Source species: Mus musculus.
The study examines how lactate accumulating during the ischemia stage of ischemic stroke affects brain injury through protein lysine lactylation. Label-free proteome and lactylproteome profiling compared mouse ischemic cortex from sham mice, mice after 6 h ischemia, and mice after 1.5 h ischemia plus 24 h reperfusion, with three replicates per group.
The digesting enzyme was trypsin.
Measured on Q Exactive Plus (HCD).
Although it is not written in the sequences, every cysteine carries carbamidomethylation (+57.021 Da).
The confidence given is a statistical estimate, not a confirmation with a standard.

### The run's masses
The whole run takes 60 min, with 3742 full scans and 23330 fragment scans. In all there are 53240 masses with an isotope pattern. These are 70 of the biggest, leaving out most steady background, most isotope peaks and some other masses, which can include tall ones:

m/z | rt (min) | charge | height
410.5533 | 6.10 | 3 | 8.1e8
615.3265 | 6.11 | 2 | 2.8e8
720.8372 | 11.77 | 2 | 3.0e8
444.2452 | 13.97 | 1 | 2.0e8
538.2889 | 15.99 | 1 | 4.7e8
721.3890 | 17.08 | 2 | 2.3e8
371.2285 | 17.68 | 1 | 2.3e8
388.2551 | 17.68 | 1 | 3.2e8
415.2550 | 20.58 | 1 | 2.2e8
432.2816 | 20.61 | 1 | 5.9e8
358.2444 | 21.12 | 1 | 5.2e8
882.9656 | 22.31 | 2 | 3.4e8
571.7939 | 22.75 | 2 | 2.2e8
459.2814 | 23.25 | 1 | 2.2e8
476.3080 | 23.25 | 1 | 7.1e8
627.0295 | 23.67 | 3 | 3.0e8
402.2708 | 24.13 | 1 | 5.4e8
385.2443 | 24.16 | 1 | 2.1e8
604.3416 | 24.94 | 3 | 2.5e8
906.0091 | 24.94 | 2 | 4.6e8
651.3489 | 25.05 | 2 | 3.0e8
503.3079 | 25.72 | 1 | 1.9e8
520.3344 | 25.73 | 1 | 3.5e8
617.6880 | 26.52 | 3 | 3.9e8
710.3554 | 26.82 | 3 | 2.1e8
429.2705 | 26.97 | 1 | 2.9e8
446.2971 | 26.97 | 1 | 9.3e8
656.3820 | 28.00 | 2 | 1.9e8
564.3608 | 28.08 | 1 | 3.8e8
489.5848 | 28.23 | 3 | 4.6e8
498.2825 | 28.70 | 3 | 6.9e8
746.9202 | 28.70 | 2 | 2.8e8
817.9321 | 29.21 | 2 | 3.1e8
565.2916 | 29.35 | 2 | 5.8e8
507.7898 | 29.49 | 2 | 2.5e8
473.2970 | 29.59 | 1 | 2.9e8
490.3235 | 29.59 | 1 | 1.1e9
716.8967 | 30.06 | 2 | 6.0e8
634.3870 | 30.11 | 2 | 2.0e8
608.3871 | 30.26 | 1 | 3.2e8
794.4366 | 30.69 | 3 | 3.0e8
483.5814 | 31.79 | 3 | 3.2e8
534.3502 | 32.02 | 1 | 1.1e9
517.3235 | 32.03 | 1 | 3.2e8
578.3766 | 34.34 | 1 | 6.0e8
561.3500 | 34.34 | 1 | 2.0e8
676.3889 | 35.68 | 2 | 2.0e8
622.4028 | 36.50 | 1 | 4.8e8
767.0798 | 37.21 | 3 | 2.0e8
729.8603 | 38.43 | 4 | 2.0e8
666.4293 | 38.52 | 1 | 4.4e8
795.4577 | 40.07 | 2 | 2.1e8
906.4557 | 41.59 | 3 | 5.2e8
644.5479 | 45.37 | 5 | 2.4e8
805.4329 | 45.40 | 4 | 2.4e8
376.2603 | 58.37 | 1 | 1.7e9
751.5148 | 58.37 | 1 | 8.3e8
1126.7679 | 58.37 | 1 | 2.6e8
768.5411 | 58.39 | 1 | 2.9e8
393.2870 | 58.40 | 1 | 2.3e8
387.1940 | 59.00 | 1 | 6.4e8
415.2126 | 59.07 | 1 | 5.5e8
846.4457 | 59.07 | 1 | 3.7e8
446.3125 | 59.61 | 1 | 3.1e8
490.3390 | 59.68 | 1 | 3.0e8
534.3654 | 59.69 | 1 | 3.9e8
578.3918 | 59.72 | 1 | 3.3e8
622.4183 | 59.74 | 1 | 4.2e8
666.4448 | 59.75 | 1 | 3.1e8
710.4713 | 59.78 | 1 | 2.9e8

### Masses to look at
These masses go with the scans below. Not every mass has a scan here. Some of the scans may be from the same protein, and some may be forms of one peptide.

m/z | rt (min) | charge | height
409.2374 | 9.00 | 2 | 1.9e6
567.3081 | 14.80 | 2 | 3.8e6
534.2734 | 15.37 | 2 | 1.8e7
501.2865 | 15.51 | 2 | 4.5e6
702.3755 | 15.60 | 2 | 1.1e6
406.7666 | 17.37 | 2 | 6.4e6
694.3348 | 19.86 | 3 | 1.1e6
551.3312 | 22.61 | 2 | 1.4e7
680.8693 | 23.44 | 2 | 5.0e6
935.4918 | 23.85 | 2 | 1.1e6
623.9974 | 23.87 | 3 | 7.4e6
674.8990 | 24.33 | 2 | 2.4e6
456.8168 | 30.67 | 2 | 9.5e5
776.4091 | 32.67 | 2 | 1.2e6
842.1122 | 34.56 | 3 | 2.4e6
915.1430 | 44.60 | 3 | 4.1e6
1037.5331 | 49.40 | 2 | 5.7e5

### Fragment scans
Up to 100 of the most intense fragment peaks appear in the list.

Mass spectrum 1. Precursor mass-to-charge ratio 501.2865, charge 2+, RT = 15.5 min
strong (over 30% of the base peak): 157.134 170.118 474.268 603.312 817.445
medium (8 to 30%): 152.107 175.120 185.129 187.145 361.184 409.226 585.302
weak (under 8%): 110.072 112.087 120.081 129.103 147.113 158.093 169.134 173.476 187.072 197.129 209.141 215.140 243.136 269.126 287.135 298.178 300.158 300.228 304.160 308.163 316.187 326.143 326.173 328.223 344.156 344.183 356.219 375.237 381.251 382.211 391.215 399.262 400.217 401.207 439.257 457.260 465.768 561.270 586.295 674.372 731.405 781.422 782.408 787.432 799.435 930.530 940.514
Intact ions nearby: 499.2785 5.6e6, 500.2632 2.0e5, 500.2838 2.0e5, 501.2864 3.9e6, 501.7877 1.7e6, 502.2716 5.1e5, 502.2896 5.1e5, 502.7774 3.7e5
Putative peptide: AIK[+86.0368]ELGER, probability 90%
From: Reticulon-3 (Rtn3, Q9ES97)
Ions assigned: immonium R-NH3 (112.087) | a2 (157.134) | y1-NH3 (158.093) | y1 (175.120) | b2 (185.129) | int. GE (187.072) | int. EL-CO (215.140) | int. EL (243.136) | y2-NH3 (287.135) | int. ELG (300.158) | int. IK[+86.0368]-CO (300.228) | y2 (304.160) | int. K[+86.0368]E-CO (316.187) | int. K[+86.0368]E-H2O (326.173) | int. IK[+86.0368] (328.223) | y3-NH3 (344.156) | int. K[+86.0368]E (344.183) | y3 (361.184) | b3-H2O (381.251) | b3 (399.262) | y6-H2O++ (400.217) | y6++ (409.226) | y7++ (465.768) | y4 (474.268) | y5-H2O (585.302) | y5 (603.312) | y6-H2O (799.435) | y6 (817.445) | y7 (930.530)

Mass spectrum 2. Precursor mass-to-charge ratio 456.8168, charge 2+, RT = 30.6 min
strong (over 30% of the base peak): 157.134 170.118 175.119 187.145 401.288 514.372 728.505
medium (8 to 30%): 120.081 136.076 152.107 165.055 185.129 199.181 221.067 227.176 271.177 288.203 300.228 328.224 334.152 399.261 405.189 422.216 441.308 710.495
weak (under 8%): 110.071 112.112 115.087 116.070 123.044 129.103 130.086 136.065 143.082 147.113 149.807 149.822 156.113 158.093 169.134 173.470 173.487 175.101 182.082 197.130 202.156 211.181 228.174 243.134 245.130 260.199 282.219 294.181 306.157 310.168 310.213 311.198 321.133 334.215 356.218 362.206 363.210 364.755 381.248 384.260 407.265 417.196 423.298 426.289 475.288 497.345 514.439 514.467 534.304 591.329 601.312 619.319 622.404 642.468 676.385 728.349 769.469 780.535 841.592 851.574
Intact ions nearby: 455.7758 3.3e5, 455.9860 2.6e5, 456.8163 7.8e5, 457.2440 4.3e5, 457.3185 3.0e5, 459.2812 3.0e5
Putative peptide: ALK[+86.0368]LIIR, probability 90%
From: Reticulon-3 (Rtn3, Q9ES97)
Ions assigned: a2 (157.134) | y1-NH3 (158.093) | y1 (175.119) | b2 (185.129) | int. LI-CO (199.181) | int. LI (227.176) | y2-NH3 (271.177) | y2 (288.203) | int. LK[+86.0368]-CO (300.228) | int. LK[+86.0368] (328.224) | y5++ (364.755) | b3-H2O (381.248) | y3-NH3 (384.260) | b3 (399.261) | y3 (401.288) | int. LK[+86.0368]L (441.308) | y4-NH3 (497.345) | y4 (514.372) | y5 (728.505) | y6 (841.592)

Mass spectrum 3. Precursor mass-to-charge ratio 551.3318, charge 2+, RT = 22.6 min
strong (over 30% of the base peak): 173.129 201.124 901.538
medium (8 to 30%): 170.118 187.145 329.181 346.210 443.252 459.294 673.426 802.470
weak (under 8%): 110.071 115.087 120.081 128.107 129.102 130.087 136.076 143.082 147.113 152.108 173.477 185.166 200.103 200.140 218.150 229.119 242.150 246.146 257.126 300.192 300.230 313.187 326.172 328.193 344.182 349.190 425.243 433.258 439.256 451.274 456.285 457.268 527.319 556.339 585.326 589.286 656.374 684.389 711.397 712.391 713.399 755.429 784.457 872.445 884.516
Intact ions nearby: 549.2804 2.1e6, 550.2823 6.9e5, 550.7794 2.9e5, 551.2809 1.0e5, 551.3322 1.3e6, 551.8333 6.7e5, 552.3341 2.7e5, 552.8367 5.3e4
Putative peptide: SIVEK[+86.0368]IQAK, probability 90%
From: Reticulon-3 (Rtn3, Q9ES97)
Ions assigned: y1-H2O (129.102) | y1-NH3 (130.087) | y1 (147.113) | a2 (173.129) | int. QA (200.103) | y2-H2O (200.140) | b2 (201.124) | y2 (218.150) | int. VE (229.119) | int. IQ (242.150) | b3 (300.192) | int. IQA (313.187) | int. EK[+86.0368]-H2O (326.172) | y3-NH3 (329.181) | int. EK[+86.0368] (344.182) | y3 (346.210) | int. VEK[+86.0368]-H2O (425.243) | int. EK[+86.0368]I-H2O (439.256) | int. VEK[+86.0368] (443.252) | y7++ (451.274) | int. K[+86.0368]IQ (456.285) | int. EK[+86.0368]I (457.268) | y4 (459.294) | int. K[+86.0368]IQA (527.319) | int. IVEK[+86.0368] (556.339) | int. EK[+86.0368]IQ (585.326) | y5 (673.426) | y6-H2O (784.457) | y6 (802.470) | b7 (884.516) | y7 (901.538)

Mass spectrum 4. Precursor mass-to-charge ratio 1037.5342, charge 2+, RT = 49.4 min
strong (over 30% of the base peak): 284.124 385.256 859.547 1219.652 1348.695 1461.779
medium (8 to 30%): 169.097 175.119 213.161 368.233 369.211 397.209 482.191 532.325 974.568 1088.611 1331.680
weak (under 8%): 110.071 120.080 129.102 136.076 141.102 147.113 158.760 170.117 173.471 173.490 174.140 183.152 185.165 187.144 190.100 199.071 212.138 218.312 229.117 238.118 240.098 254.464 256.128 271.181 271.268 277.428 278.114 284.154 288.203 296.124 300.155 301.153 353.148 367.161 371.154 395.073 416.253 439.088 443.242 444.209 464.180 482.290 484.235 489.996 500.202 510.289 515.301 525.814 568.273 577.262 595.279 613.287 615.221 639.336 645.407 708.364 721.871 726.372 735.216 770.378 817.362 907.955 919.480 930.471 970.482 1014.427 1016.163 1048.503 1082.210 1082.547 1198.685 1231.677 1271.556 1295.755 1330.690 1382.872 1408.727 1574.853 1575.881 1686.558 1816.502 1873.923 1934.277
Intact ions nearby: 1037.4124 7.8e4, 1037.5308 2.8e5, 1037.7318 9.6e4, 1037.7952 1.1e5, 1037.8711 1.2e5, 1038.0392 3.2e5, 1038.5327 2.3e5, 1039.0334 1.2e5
Putative peptide: ESPADLLEMNDK[+86.0368]LFPLR, probability 90%
From: Reticulon-3 (Rtn3, Q9ES97)
Ions assigned: immonium F (120.080) | int. PA-CO (141.102) | int. PA (169.097) | y1 (175.119) | b2-H2O (199.071) | int. DL (229.117) | int. SPA-H2O (238.118) | int. SPA (256.128) | int. PAD (284.124) | y2 (288.203) | b3-H2O (296.124) | int. ADL (300.155) | b4-H2O (367.161) | y3-NH3 (368.233) | int. SPAD (371.154) | y3 (385.256) | int. PADL (397.209) | int. NDK[+86.0368] (444.209) | b5-H2O (482.191) | b5 (500.202) | int. PADLL (510.289) | y4-NH3 (515.301) | y4 (532.325) | b6-H2O (595.279) | b6 (613.287) | int. PADLLE (639.336) | y5 (645.407) | b7-H2O (708.364) | b7 (726.372) | y6 (859.547) | y7 (974.568) | y8 (1088.611) | y9 (1219.652) | y10-H2O (1330.690) | y10-NH3 (1331.680) | y10 (1348.695) | y11 (1461.779) | y12 (1574.853)

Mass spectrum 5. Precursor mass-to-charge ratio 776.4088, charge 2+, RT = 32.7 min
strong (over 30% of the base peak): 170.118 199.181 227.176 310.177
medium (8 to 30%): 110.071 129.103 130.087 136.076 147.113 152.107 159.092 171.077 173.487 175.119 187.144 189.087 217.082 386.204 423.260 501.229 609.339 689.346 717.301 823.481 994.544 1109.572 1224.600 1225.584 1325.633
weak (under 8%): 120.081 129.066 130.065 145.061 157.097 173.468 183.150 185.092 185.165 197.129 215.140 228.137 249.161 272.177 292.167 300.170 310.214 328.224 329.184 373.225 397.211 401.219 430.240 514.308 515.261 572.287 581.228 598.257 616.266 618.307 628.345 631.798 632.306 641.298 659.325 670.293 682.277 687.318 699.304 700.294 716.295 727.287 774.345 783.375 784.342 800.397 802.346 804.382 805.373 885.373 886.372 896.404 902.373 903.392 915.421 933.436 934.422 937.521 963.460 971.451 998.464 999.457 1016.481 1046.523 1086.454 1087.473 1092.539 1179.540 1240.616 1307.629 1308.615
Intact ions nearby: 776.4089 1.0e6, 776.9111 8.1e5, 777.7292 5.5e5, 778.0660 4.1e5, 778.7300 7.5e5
Putative peptide: LLTDDGNK[+86.0368]WLYK, probability 90%
From: 26S proteasome non-ATPase regulatory subunit 2 (Psmd2, Q8VDM4)
Ions assigned: y1-H2O (129.103) | y1-NH3 (130.087) | immonium Y (136.076) | y1 (147.113) | immonium W (159.092) | int. LT-CO (187.144) | int. TD-CO (189.087) | int. LT-H2O (197.129) | a2 (199.181) | int. LT (215.140) | int. TD (217.082) | b2 (227.176) | int. WL-CO (272.177) | y2-H2O (292.167) | int. WL (300.170) | y2 (310.177) | b3-H2O (310.214) | b3 (328.224) | int. NK[+86.0368] (329.184) | int. K[+86.0368]W-CO (373.225) | int. GNK[+86.0368] (386.204) | int. K[+86.0368]W (401.219) | y3 (423.260) | int. DGNK[+86.0368] (501.229) | int. NK[+86.0368]W (515.261) | int. GNK[+86.0368]W (572.287) | y4 (609.339) | int. NK[+86.0368]WL (628.345) | y5 (823.481) | y6 (937.521) | y7 (994.544) | y8-NH3 (1092.539) | y8 (1109.572) | y9 (1224.600) | y10-H2O (1307.629) | y10-NH3 (1308.615) | y10 (1325.633)

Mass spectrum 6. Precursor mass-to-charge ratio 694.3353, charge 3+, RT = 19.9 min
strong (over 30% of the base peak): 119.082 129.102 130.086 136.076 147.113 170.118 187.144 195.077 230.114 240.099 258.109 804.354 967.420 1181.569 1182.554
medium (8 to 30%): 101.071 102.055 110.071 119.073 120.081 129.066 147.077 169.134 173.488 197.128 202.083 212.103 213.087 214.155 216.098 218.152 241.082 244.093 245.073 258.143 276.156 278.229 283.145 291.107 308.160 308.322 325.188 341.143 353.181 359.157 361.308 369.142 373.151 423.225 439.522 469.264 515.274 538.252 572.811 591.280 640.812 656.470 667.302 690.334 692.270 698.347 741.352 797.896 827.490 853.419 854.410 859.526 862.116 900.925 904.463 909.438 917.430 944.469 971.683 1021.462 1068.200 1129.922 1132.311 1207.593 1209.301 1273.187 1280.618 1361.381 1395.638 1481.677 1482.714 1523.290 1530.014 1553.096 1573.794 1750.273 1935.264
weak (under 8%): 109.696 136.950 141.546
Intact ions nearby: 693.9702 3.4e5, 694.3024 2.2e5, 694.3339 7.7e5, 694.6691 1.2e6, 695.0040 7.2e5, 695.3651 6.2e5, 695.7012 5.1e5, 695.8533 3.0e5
Putative peptide: TQEQISNVK[+86.0368]YHEDFEK, probability 90%
From: LIM zinc-binding domain-containing Nebulette (Nebl, Q9DC07)
Ions assigned: immonium Q (101.071) | immonium E (102.055) | immonium H (110.071) | immonium F (120.081) | y1-H2O (129.102) | y1-NH3 (130.086) | immonium Y (136.076) | y1 (147.113) | b2-H2O (212.103) | b2-NH3 (213.087) | b2 (230.114) | y2-H2O (258.143) | y2 (276.156) | b3-H2O (341.143) | b3 (359.157) | y3 (423.225) | y4 (538.252) | y8++ (591.280) | y9++ (640.812) | y11++ (741.352) | y12++ (797.896) | y6 (804.354) | y14-H2O++ (917.430) | y7 (967.420) | y9 (1280.618)

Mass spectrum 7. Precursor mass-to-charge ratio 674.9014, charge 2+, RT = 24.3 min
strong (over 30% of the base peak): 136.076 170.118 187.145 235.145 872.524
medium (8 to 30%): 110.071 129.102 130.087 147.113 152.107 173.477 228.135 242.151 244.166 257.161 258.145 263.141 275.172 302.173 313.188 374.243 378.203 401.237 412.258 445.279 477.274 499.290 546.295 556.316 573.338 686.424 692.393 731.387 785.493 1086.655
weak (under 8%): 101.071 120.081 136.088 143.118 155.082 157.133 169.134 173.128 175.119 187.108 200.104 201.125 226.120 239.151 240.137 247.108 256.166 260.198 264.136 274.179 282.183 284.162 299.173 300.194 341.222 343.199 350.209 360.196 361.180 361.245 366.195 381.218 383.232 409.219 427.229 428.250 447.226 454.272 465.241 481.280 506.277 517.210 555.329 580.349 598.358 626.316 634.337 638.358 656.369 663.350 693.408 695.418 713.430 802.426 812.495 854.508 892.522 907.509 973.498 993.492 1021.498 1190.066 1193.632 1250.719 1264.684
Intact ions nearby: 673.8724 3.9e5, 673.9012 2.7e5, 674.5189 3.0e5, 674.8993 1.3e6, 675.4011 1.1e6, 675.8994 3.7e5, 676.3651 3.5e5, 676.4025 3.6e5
Putative peptide: VYK[+86.0368]SVIQAVQK, probability 90%
From: Reticulon-3 (Rtn3, Q9ES97)
Ions assigned: immonium Q (101.071) | y1-H2O (129.102) | y1-NH3 (130.087) | immonium Y (136.076) | y1 (147.113) | int. SV (187.108) | int. QA (200.104) | int. VQ (228.135) | a2 (235.145) | int. IQ (242.151) | y2-H2O (257.161) | y2-NH3 (258.145) | b2 (263.141) | int. K[+86.0368]S-CO (274.179) | y2 (275.172) | int. SVI-H2O (282.183) | int. K[+86.0368]S-H2O (284.162) | int. QAV (299.173) | int. SVI (300.194) | int. K[+86.0368]S (302.173) | int. IQA (313.188) | int. VIQ (341.222) | int. YK[+86.0368]-CO (350.209) | y3 (374.243) | int. YK[+86.0368] (378.203) | int. VIQA (412.258) | y4-NH3 (428.250) | y4 (445.279) | b3 (477.274) | b4-H2O (546.295) | y5-NH3 (556.316) | y5 (573.338) | y6 (686.424) | y7 (785.493) | y8-H2O (854.508) | y8 (872.524) | y9 (1086.655)

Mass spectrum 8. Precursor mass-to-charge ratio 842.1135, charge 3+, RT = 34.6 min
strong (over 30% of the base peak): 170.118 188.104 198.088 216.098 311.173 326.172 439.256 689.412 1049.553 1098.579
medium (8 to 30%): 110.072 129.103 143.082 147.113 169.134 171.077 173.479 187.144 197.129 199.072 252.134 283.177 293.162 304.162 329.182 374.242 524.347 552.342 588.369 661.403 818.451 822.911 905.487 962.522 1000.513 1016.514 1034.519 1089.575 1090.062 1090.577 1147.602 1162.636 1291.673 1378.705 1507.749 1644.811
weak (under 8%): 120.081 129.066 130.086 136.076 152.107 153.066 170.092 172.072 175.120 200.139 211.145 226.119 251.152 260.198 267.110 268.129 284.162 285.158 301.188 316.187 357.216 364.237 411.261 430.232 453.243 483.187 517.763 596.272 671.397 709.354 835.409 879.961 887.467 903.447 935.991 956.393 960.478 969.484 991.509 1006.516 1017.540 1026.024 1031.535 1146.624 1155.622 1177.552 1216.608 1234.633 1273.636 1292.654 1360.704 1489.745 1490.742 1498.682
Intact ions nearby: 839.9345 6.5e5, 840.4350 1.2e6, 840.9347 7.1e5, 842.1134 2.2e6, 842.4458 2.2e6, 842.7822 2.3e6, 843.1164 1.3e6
Putative peptide: NTLPVELLHESELSGSETK[+86.0368]NIK, probability 90%
From: Reticulon-3 (Rtn3, Q9ES97)
Ions assigned: immonium H (110.072) | y1-H2O (129.103) | y1-NH3 (130.086) | y1 (147.113) | int. PV-CO (169.134) | a2 (188.104) | int. PV (197.129) | b2-H2O (198.088) | b2-NH3 (199.072) | int. LP (211.145) | b2 (216.098) | int. LH (251.152) | y2 (260.198) | int. HE (267.110) | a3 (301.188) | b3-H2O (311.173) | int. TK[+86.0368] (316.187) | int. PVE (326.172) | b3 (329.182) | y3-NH3 (357.216) | int. LLH (364.237) | y3 (374.242) | int. TLPV (411.261) | int. TK[+86.0368]N (430.232) | int. LPVE (439.256) | y7++ (453.243) | int. HESE (483.187) | int. PVELL (552.342) | y4 (588.369) | y5-H2O (671.397) | y5 (689.412) | y6 (818.451) | y14++ (822.911) | y7-H2O (887.467) | y7 (905.487) | y16++ (935.991) | b18-NH3++ (960.478) | y8 (962.522) | y17-H2O++ (991.509) | y17++ (1000.513) | y9-H2O (1031.535) | y9 (1049.553) | y19-H2O++ (1089.575) | y19-NH3++ (1090.062) | y19++ (1098.579) | b10 (1146.624) | y10 (1162.636) | b11-NH3 (1216.608) | y11 (1291.673) | y12-H2O (1360.704) | y12 (1378.705) | y13-H2O (1489.745) | y13-NH3 (1490.742) | y13 (1507.749) | y14 (1644.811)

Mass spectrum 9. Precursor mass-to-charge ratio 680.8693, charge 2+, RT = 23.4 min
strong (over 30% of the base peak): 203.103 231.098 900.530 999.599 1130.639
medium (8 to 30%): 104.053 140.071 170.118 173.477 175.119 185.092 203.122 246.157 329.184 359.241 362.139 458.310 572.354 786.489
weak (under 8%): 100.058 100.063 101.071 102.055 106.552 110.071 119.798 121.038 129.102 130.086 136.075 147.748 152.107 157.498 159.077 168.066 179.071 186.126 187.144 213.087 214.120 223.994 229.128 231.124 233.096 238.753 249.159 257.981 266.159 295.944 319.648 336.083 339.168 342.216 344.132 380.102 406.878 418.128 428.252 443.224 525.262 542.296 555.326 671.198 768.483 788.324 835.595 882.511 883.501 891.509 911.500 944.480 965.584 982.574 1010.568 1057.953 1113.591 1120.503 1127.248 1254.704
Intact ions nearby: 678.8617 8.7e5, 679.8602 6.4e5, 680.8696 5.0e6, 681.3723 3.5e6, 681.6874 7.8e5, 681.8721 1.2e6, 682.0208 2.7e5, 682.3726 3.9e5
Putative peptide: TEMVNK[+86.0368]NVLAR, probability 90%
From: Reticulon-3 (Rtn3, Q9ES97)
Ions assigned: immonium E (102.055) | immonium M (104.053) | y1 (175.119) | int. VN-CO (186.126) | a2 (203.103) | b2-H2O (213.087) | int. VN (214.120) | y2-NH3 (229.128) | b2 (231.098) | y2 (246.157) | int. NK[+86.0368] (329.184) | y3-NH3 (342.216) | b3-H2O (344.132) | y3 (359.241) | b3 (362.139) | int. VNK[+86.0368] (428.252) | int. NK[+86.0368]N (443.224) | y4 (458.310) | int. VNK[+86.0368]N (542.296) | y5-NH3 (555.326) | y5 (572.354) | y6 (786.489) | y7-NH3 (883.501) | y7 (900.530) | y8-NH3 (982.574) | y8 (999.599) | y9 (1130.639)

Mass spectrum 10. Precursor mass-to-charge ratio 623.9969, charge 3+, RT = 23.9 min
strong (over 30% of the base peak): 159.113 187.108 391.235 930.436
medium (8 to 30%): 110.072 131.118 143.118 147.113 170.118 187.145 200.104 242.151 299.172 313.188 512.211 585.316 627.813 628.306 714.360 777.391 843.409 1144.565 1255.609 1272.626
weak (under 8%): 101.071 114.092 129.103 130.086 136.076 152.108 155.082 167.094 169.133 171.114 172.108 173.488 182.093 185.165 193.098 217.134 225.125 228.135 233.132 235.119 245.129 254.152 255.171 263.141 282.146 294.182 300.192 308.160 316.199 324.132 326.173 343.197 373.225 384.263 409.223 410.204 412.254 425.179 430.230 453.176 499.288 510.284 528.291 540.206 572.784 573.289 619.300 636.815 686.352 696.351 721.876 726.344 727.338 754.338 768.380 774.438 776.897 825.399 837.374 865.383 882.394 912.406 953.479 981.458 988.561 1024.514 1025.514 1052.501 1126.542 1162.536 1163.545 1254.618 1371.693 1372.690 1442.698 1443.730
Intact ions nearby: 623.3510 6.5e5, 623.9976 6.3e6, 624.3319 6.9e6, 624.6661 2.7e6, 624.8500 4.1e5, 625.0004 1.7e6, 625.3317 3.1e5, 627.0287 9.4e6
Putative peptide: SVIQAVQK[+86.0368]SEEGHPFK, probability 90%
From: Reticulon-3 (Rtn3, Q9ES97)
Ions assigned: immonium Q (101.071) | immonium H (110.072) | y1-H2O (129.103) | y1-NH3 (130.086) | int. AV-CO (143.118) | y1 (147.113) | a2 (159.113) | int. AV (171.114) | int. QA-CO (172.108) | b2 (187.108) | int. QA (200.104) | int. PF-CO (217.134) | int. VQ (228.135) | int. HP (235.119) | int. IQ (242.151) | int. PF (245.129) | y2 (294.182) | int. QAV (299.172) | b3 (300.192) | int. IQA (313.188) | int. EGH (324.132) | int. QK[+86.0368] (343.197) | y3-H2O (373.225) | y3 (391.235) | int. VIQA (412.254) | int. QK[+86.0368]S (430.230) | int. EEGH (453.176) | b5 (499.288) | y4-H2O (510.284) | y4 (528.291) | y9++ (572.784) | y9++ isotope (573.289) | y5 (585.316) | y10-H2O++ (627.813) | y10-NH3++ (628.306) | y10++ (636.815) | y11++ (686.352) | y6-H2O (696.351) | y6 (714.360) | y12++ (721.876) | y13-H2O++ (776.897) | y13-NH3++ (777.391) | y7-H2O (825.399) | y7 (843.409) | y8 (930.436) | y9 (1144.565) | y10-H2O (1254.618) | y10-NH3 (1255.609) | y10 (1272.626) | y11 (1371.693) | y11 isotope (1372.690)

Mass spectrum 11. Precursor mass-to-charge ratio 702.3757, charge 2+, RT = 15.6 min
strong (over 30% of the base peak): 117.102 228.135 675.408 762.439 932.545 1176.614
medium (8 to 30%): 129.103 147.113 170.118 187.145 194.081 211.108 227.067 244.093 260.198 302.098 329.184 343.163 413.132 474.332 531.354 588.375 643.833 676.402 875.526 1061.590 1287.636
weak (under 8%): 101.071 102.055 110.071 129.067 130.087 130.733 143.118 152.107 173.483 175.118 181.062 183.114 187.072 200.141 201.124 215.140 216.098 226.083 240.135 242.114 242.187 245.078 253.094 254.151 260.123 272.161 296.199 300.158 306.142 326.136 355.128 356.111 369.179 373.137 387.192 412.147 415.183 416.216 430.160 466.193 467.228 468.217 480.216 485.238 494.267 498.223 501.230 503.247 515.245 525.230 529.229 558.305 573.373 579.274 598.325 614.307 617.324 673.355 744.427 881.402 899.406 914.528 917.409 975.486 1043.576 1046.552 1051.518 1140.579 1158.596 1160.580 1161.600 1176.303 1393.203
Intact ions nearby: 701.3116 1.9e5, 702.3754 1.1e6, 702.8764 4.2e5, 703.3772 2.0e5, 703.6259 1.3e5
Putative peptide: VQDEGISSGGK[+86.0368]LK, probability 90%
From: Reticulon-3 (Rtn3, Q9ES97)
Ions assigned: immonium Q (101.071) | immonium E (102.055) | y1-H2O (129.103) | y1-NH3 (130.087) | y1 (147.113) | int. IS-H2O (183.114) | int. EG (187.072) | a2 (200.141) | int. IS (201.124) | b2-NH3 (211.108) | int. QD-CO (216.098) | int. DE-H2O (227.067) | b2 (228.135) | y2-H2O (242.187) | int. QD (244.093) | int. DE (245.078) | y2 (260.198) | int. GK[+86.0368] (272.161) | int. EGI (300.158) | int. DEG (302.098) | b3-NH3 (326.136) | int. GGK[+86.0368] (329.184) | b3 (343.163) | int. QDE-H2O (355.128) | int. QDE (373.137) | int. EGIS (387.192) | int. DEGI (415.183) | int. SGGK[+86.0368] (416.216) | int. QDEG (430.160) | y3 (474.332) | a5 (501.230) | b5 (529.229) | y4 (531.354) | y5 (588.375) | y12-H2O++ (643.833) | y6 (675.408) | y7-H2O (744.427) | y7 (762.439) | y8 (875.526) | y9-H2O (914.528) | y9 (932.545) | y10-H2O (1043.576) | y10 (1061.590) | y11-H2O (1158.596) | y11 (1176.614)

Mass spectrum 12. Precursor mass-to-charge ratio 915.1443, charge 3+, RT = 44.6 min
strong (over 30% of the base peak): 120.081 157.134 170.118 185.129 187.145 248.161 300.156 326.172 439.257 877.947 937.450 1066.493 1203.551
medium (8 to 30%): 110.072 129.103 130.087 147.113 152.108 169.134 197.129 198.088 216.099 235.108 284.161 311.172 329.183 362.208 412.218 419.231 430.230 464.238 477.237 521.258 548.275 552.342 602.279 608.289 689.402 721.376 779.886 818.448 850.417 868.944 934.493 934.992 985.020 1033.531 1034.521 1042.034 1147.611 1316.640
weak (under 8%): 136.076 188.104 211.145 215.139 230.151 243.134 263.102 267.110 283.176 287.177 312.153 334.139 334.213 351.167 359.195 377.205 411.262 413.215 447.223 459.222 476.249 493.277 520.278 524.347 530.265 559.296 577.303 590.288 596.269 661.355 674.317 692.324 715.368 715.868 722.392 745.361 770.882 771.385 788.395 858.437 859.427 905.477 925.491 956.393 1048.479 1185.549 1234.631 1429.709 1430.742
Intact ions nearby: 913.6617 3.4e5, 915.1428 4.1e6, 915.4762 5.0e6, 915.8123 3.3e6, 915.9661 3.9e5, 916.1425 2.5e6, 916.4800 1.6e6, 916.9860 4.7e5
Putative peptide: IADFK[+86.0368]NTLPVELLHESELSGSETK, probability 90%
From: Reticulon-3 (Rtn3, Q9ES97)
Ions assigned: immonium H (110.072) | immonium F (120.081) | y1-H2O (129.103) | y1-NH3 (130.087) | y1 (147.113) | a2 (157.134) | int. PV-CO (169.134) | b2 (185.129) | int. TL-CO (187.145) | int. NT-CO (188.104) | int. PV (197.129) | int. NT-H2O (198.088) | int. LP (211.145) | int. TL (215.139) | int. NT (216.099) | y2-H2O (230.151) | int. DF-CO (235.108) | int. EL (243.134) | y2 (248.161) | int. DF (263.102) | int. HE (267.110) | b3 (300.156) | int. PVE (326.172) | int. K[+86.0368]N (329.183) | int. ADF (334.139) | int. FK[+86.0368]-CO (334.213) | y3-H2O (359.195) | int. FK[+86.0368] (362.208) | y3 (377.205) | int. TLPV (411.262) | int. K[+86.0368]NT-H2O (412.218) | a4 (419.231) | int. K[+86.0368]NT (430.230) | int. LPVE (439.257) | b4 (447.223) | y4 (464.238) | int. FK[+86.0368]N (476.249) | int. DFK[+86.0368] (477.237) | int. ELLH (493.277) | y5 (521.258) | int. ADFK[+86.0368] (548.275) | int. PVELL (552.342) | int. FK[+86.0368]NT (577.303) | y11++ (602.279) | y6 (608.289) | b5 (661.355) | int. PVELLH (689.402) | y13++ (715.368) | y13++ isotope (715.868) | y7 (721.376) | y14-H2O++ (770.882) | y14-H2O++ isotope (771.385) | y14++ (779.886) | y8 (850.417) | b7-H2O (858.437) | b7-NH3 (859.427) | y16-H2O++ (868.944) | y16++ (877.947) | y17-H2O++ (925.491) | y17++ (934.493) | y17++ isotope (934.992) | y9 (937.450) | y18++ (985.020) | y19-NH3++ (1033.531) | y19++ (1042.034) | y10-H2O (1048.479) | y10 (1066.493) | y11-H2O (1185.549) | y11 (1203.551) | y12 (1316.640) | y13 (1429.709)

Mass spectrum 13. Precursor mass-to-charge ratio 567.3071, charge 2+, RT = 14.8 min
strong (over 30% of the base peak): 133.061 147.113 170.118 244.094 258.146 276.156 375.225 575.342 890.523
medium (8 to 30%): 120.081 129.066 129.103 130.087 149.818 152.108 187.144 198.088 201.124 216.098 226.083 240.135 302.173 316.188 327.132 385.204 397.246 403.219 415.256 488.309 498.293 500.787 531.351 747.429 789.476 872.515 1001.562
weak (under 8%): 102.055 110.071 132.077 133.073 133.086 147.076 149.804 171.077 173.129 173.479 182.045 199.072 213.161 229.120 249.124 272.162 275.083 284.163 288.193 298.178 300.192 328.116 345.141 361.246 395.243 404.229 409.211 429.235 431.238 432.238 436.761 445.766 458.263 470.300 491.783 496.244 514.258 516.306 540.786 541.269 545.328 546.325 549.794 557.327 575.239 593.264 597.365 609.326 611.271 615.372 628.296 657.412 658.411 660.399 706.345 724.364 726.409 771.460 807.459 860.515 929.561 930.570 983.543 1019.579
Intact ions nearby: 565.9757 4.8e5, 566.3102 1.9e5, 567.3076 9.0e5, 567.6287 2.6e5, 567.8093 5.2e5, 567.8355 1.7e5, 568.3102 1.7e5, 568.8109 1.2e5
Putative peptide: DQTK[+86.0368]SIVEK, probability 90%
From: Reticulon-3 (Rtn3, Q9ES97)
Ions assigned: immonium E (102.055) | y1-H2O (129.103) | y1-NH3 (130.087) | y1 (147.113) | int. SI-CO (173.129) | int. SI (201.124) | int. IV (213.161) | a2 (216.098) | b2-H2O (226.083) | int. VE (229.120) | b2 (244.094) | y2-H2O (258.146) | y2 (276.156) | int. K[+86.0368]S-H2O (284.163) | int. TK[+86.0368]-CO (288.193) | int. TK[+86.0368]-H2O (298.178) | int. SIV (300.192) | int. K[+86.0368]S (302.173) | int. TK[+86.0368] (316.188) | b3-H2O (327.132) | b3-NH3 (328.116) | b3 (345.141) | y3 (375.225) | y6++ (395.243) | int. K[+86.0368]SI-H2O (397.246) | int. TK[+86.0368]S (403.219) | int. K[+86.0368]SI (415.256) | int. SIVE (429.235) | y7-H2O++ (436.761) | y7++ (445.766) | y4-H2O (470.300) | y4 (488.309) | y8-H2O++ (500.787) | int. TK[+86.0368]SI (516.306) | b4-H2O (541.269) | y5-H2O (557.327) | y5 (575.342) | b5-H2O (628.296) | y6-H2O (771.460) | y6 (789.476) | y7-H2O (872.515) | y7 (890.523) | y8-NH3 (1001.562)

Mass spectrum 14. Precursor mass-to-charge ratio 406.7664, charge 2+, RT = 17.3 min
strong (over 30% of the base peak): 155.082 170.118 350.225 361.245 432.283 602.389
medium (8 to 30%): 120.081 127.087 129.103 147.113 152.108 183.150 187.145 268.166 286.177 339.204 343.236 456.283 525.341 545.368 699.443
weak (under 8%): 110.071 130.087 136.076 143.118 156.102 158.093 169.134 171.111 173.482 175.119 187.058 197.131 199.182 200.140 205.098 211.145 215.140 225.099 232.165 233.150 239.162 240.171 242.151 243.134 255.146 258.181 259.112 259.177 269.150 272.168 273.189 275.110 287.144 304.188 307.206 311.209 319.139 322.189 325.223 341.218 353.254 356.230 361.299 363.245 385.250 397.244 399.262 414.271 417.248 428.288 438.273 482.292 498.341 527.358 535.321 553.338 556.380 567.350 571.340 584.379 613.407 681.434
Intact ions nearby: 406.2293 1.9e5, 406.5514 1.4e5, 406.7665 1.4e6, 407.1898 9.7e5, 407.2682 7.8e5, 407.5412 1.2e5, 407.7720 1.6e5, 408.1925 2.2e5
Putative peptide: LPGIAK[+86.0368]K, probability 90%
From: Reticulon-3 (Rtn3, Q9ES97)
Ions assigned: int. PG-CO (127.087) | y1-H2O (129.103) | y1-NH3 (130.087) | y1 (147.113) | int. PG (155.082) | a2 (183.150) | b2 (211.145) | a3 (240.171) | int. GIA (242.151) | int. AK[+86.0368]-CO (258.181) | b3 (268.166) | y4++ (273.189) | int. AK[+86.0368] (286.177) | int. PGIA (339.204) | y2-H2O (343.236) | y6++ (350.225) | y2 (361.245) | b4-H2O (363.245) | int. IAK[+86.0368] (399.262) | y3-H2O (414.271) | y3 (432.283) | int. GIAK[+86.0368] (456.283) | y4-H2O (527.358) | y4 (545.368) | int. PGIAK[+86.0368] (553.338) | y5 (602.389) | y6 (699.443)

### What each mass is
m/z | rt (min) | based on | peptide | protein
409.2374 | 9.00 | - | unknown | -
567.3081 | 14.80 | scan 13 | DQTK[+86.0368]SIVEK | Rtn3
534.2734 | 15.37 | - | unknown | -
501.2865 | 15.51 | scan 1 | AIK[+86.0368]ELGER | Rtn3
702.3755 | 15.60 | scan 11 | VQDEGISSGGK[+86.0368]LK | Rtn3
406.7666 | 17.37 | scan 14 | LPGIAK[+86.0368]K | Rtn3
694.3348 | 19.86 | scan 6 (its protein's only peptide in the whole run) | TQEQISNVK[+86.0368]YHEDFEK | Nebl (rests on one peptide)
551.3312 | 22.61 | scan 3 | SIVEK[+86.0368]IQAK | Rtn3
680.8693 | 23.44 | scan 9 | TEMVNK[+86.0368]NVLAR | Rtn3
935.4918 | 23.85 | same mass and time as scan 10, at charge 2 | SVIQAVQK[+86.0368]SEEGHPFK | Rtn3
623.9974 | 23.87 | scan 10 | SVIQAVQK[+86.0368]SEEGHPFK | Rtn3
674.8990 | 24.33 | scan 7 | VYK[+86.0368]SVIQAVQK | Rtn3
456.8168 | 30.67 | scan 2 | ALK[+86.0368]LIIR | Rtn3
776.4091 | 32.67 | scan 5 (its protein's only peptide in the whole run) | LLTDDGNK[+86.0368]WLYK | Psmd2 (rests on one peptide)
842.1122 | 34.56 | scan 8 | NTLPVELLHESELSGSETK[+86.0368]NIK | Rtn3
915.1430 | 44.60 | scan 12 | IADFK[+86.0368]NTLPVELLHESELSGSETK | Rtn3
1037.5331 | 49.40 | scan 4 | ESPADLLEMNDK[+86.0368]LFPLR | Rtn3

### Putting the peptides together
- Scans 1, 2, 3, 4, 7, 8, 9, 10, 11, 12, 13 and 14: 12 peptides of Reticulon-3 (Rtn3, Q9ES97). These scans cover residues 269-285, 629-655, 685-692, 697-709, 759-769, 827-845, 873-879 and 942-961 of its 964 residues.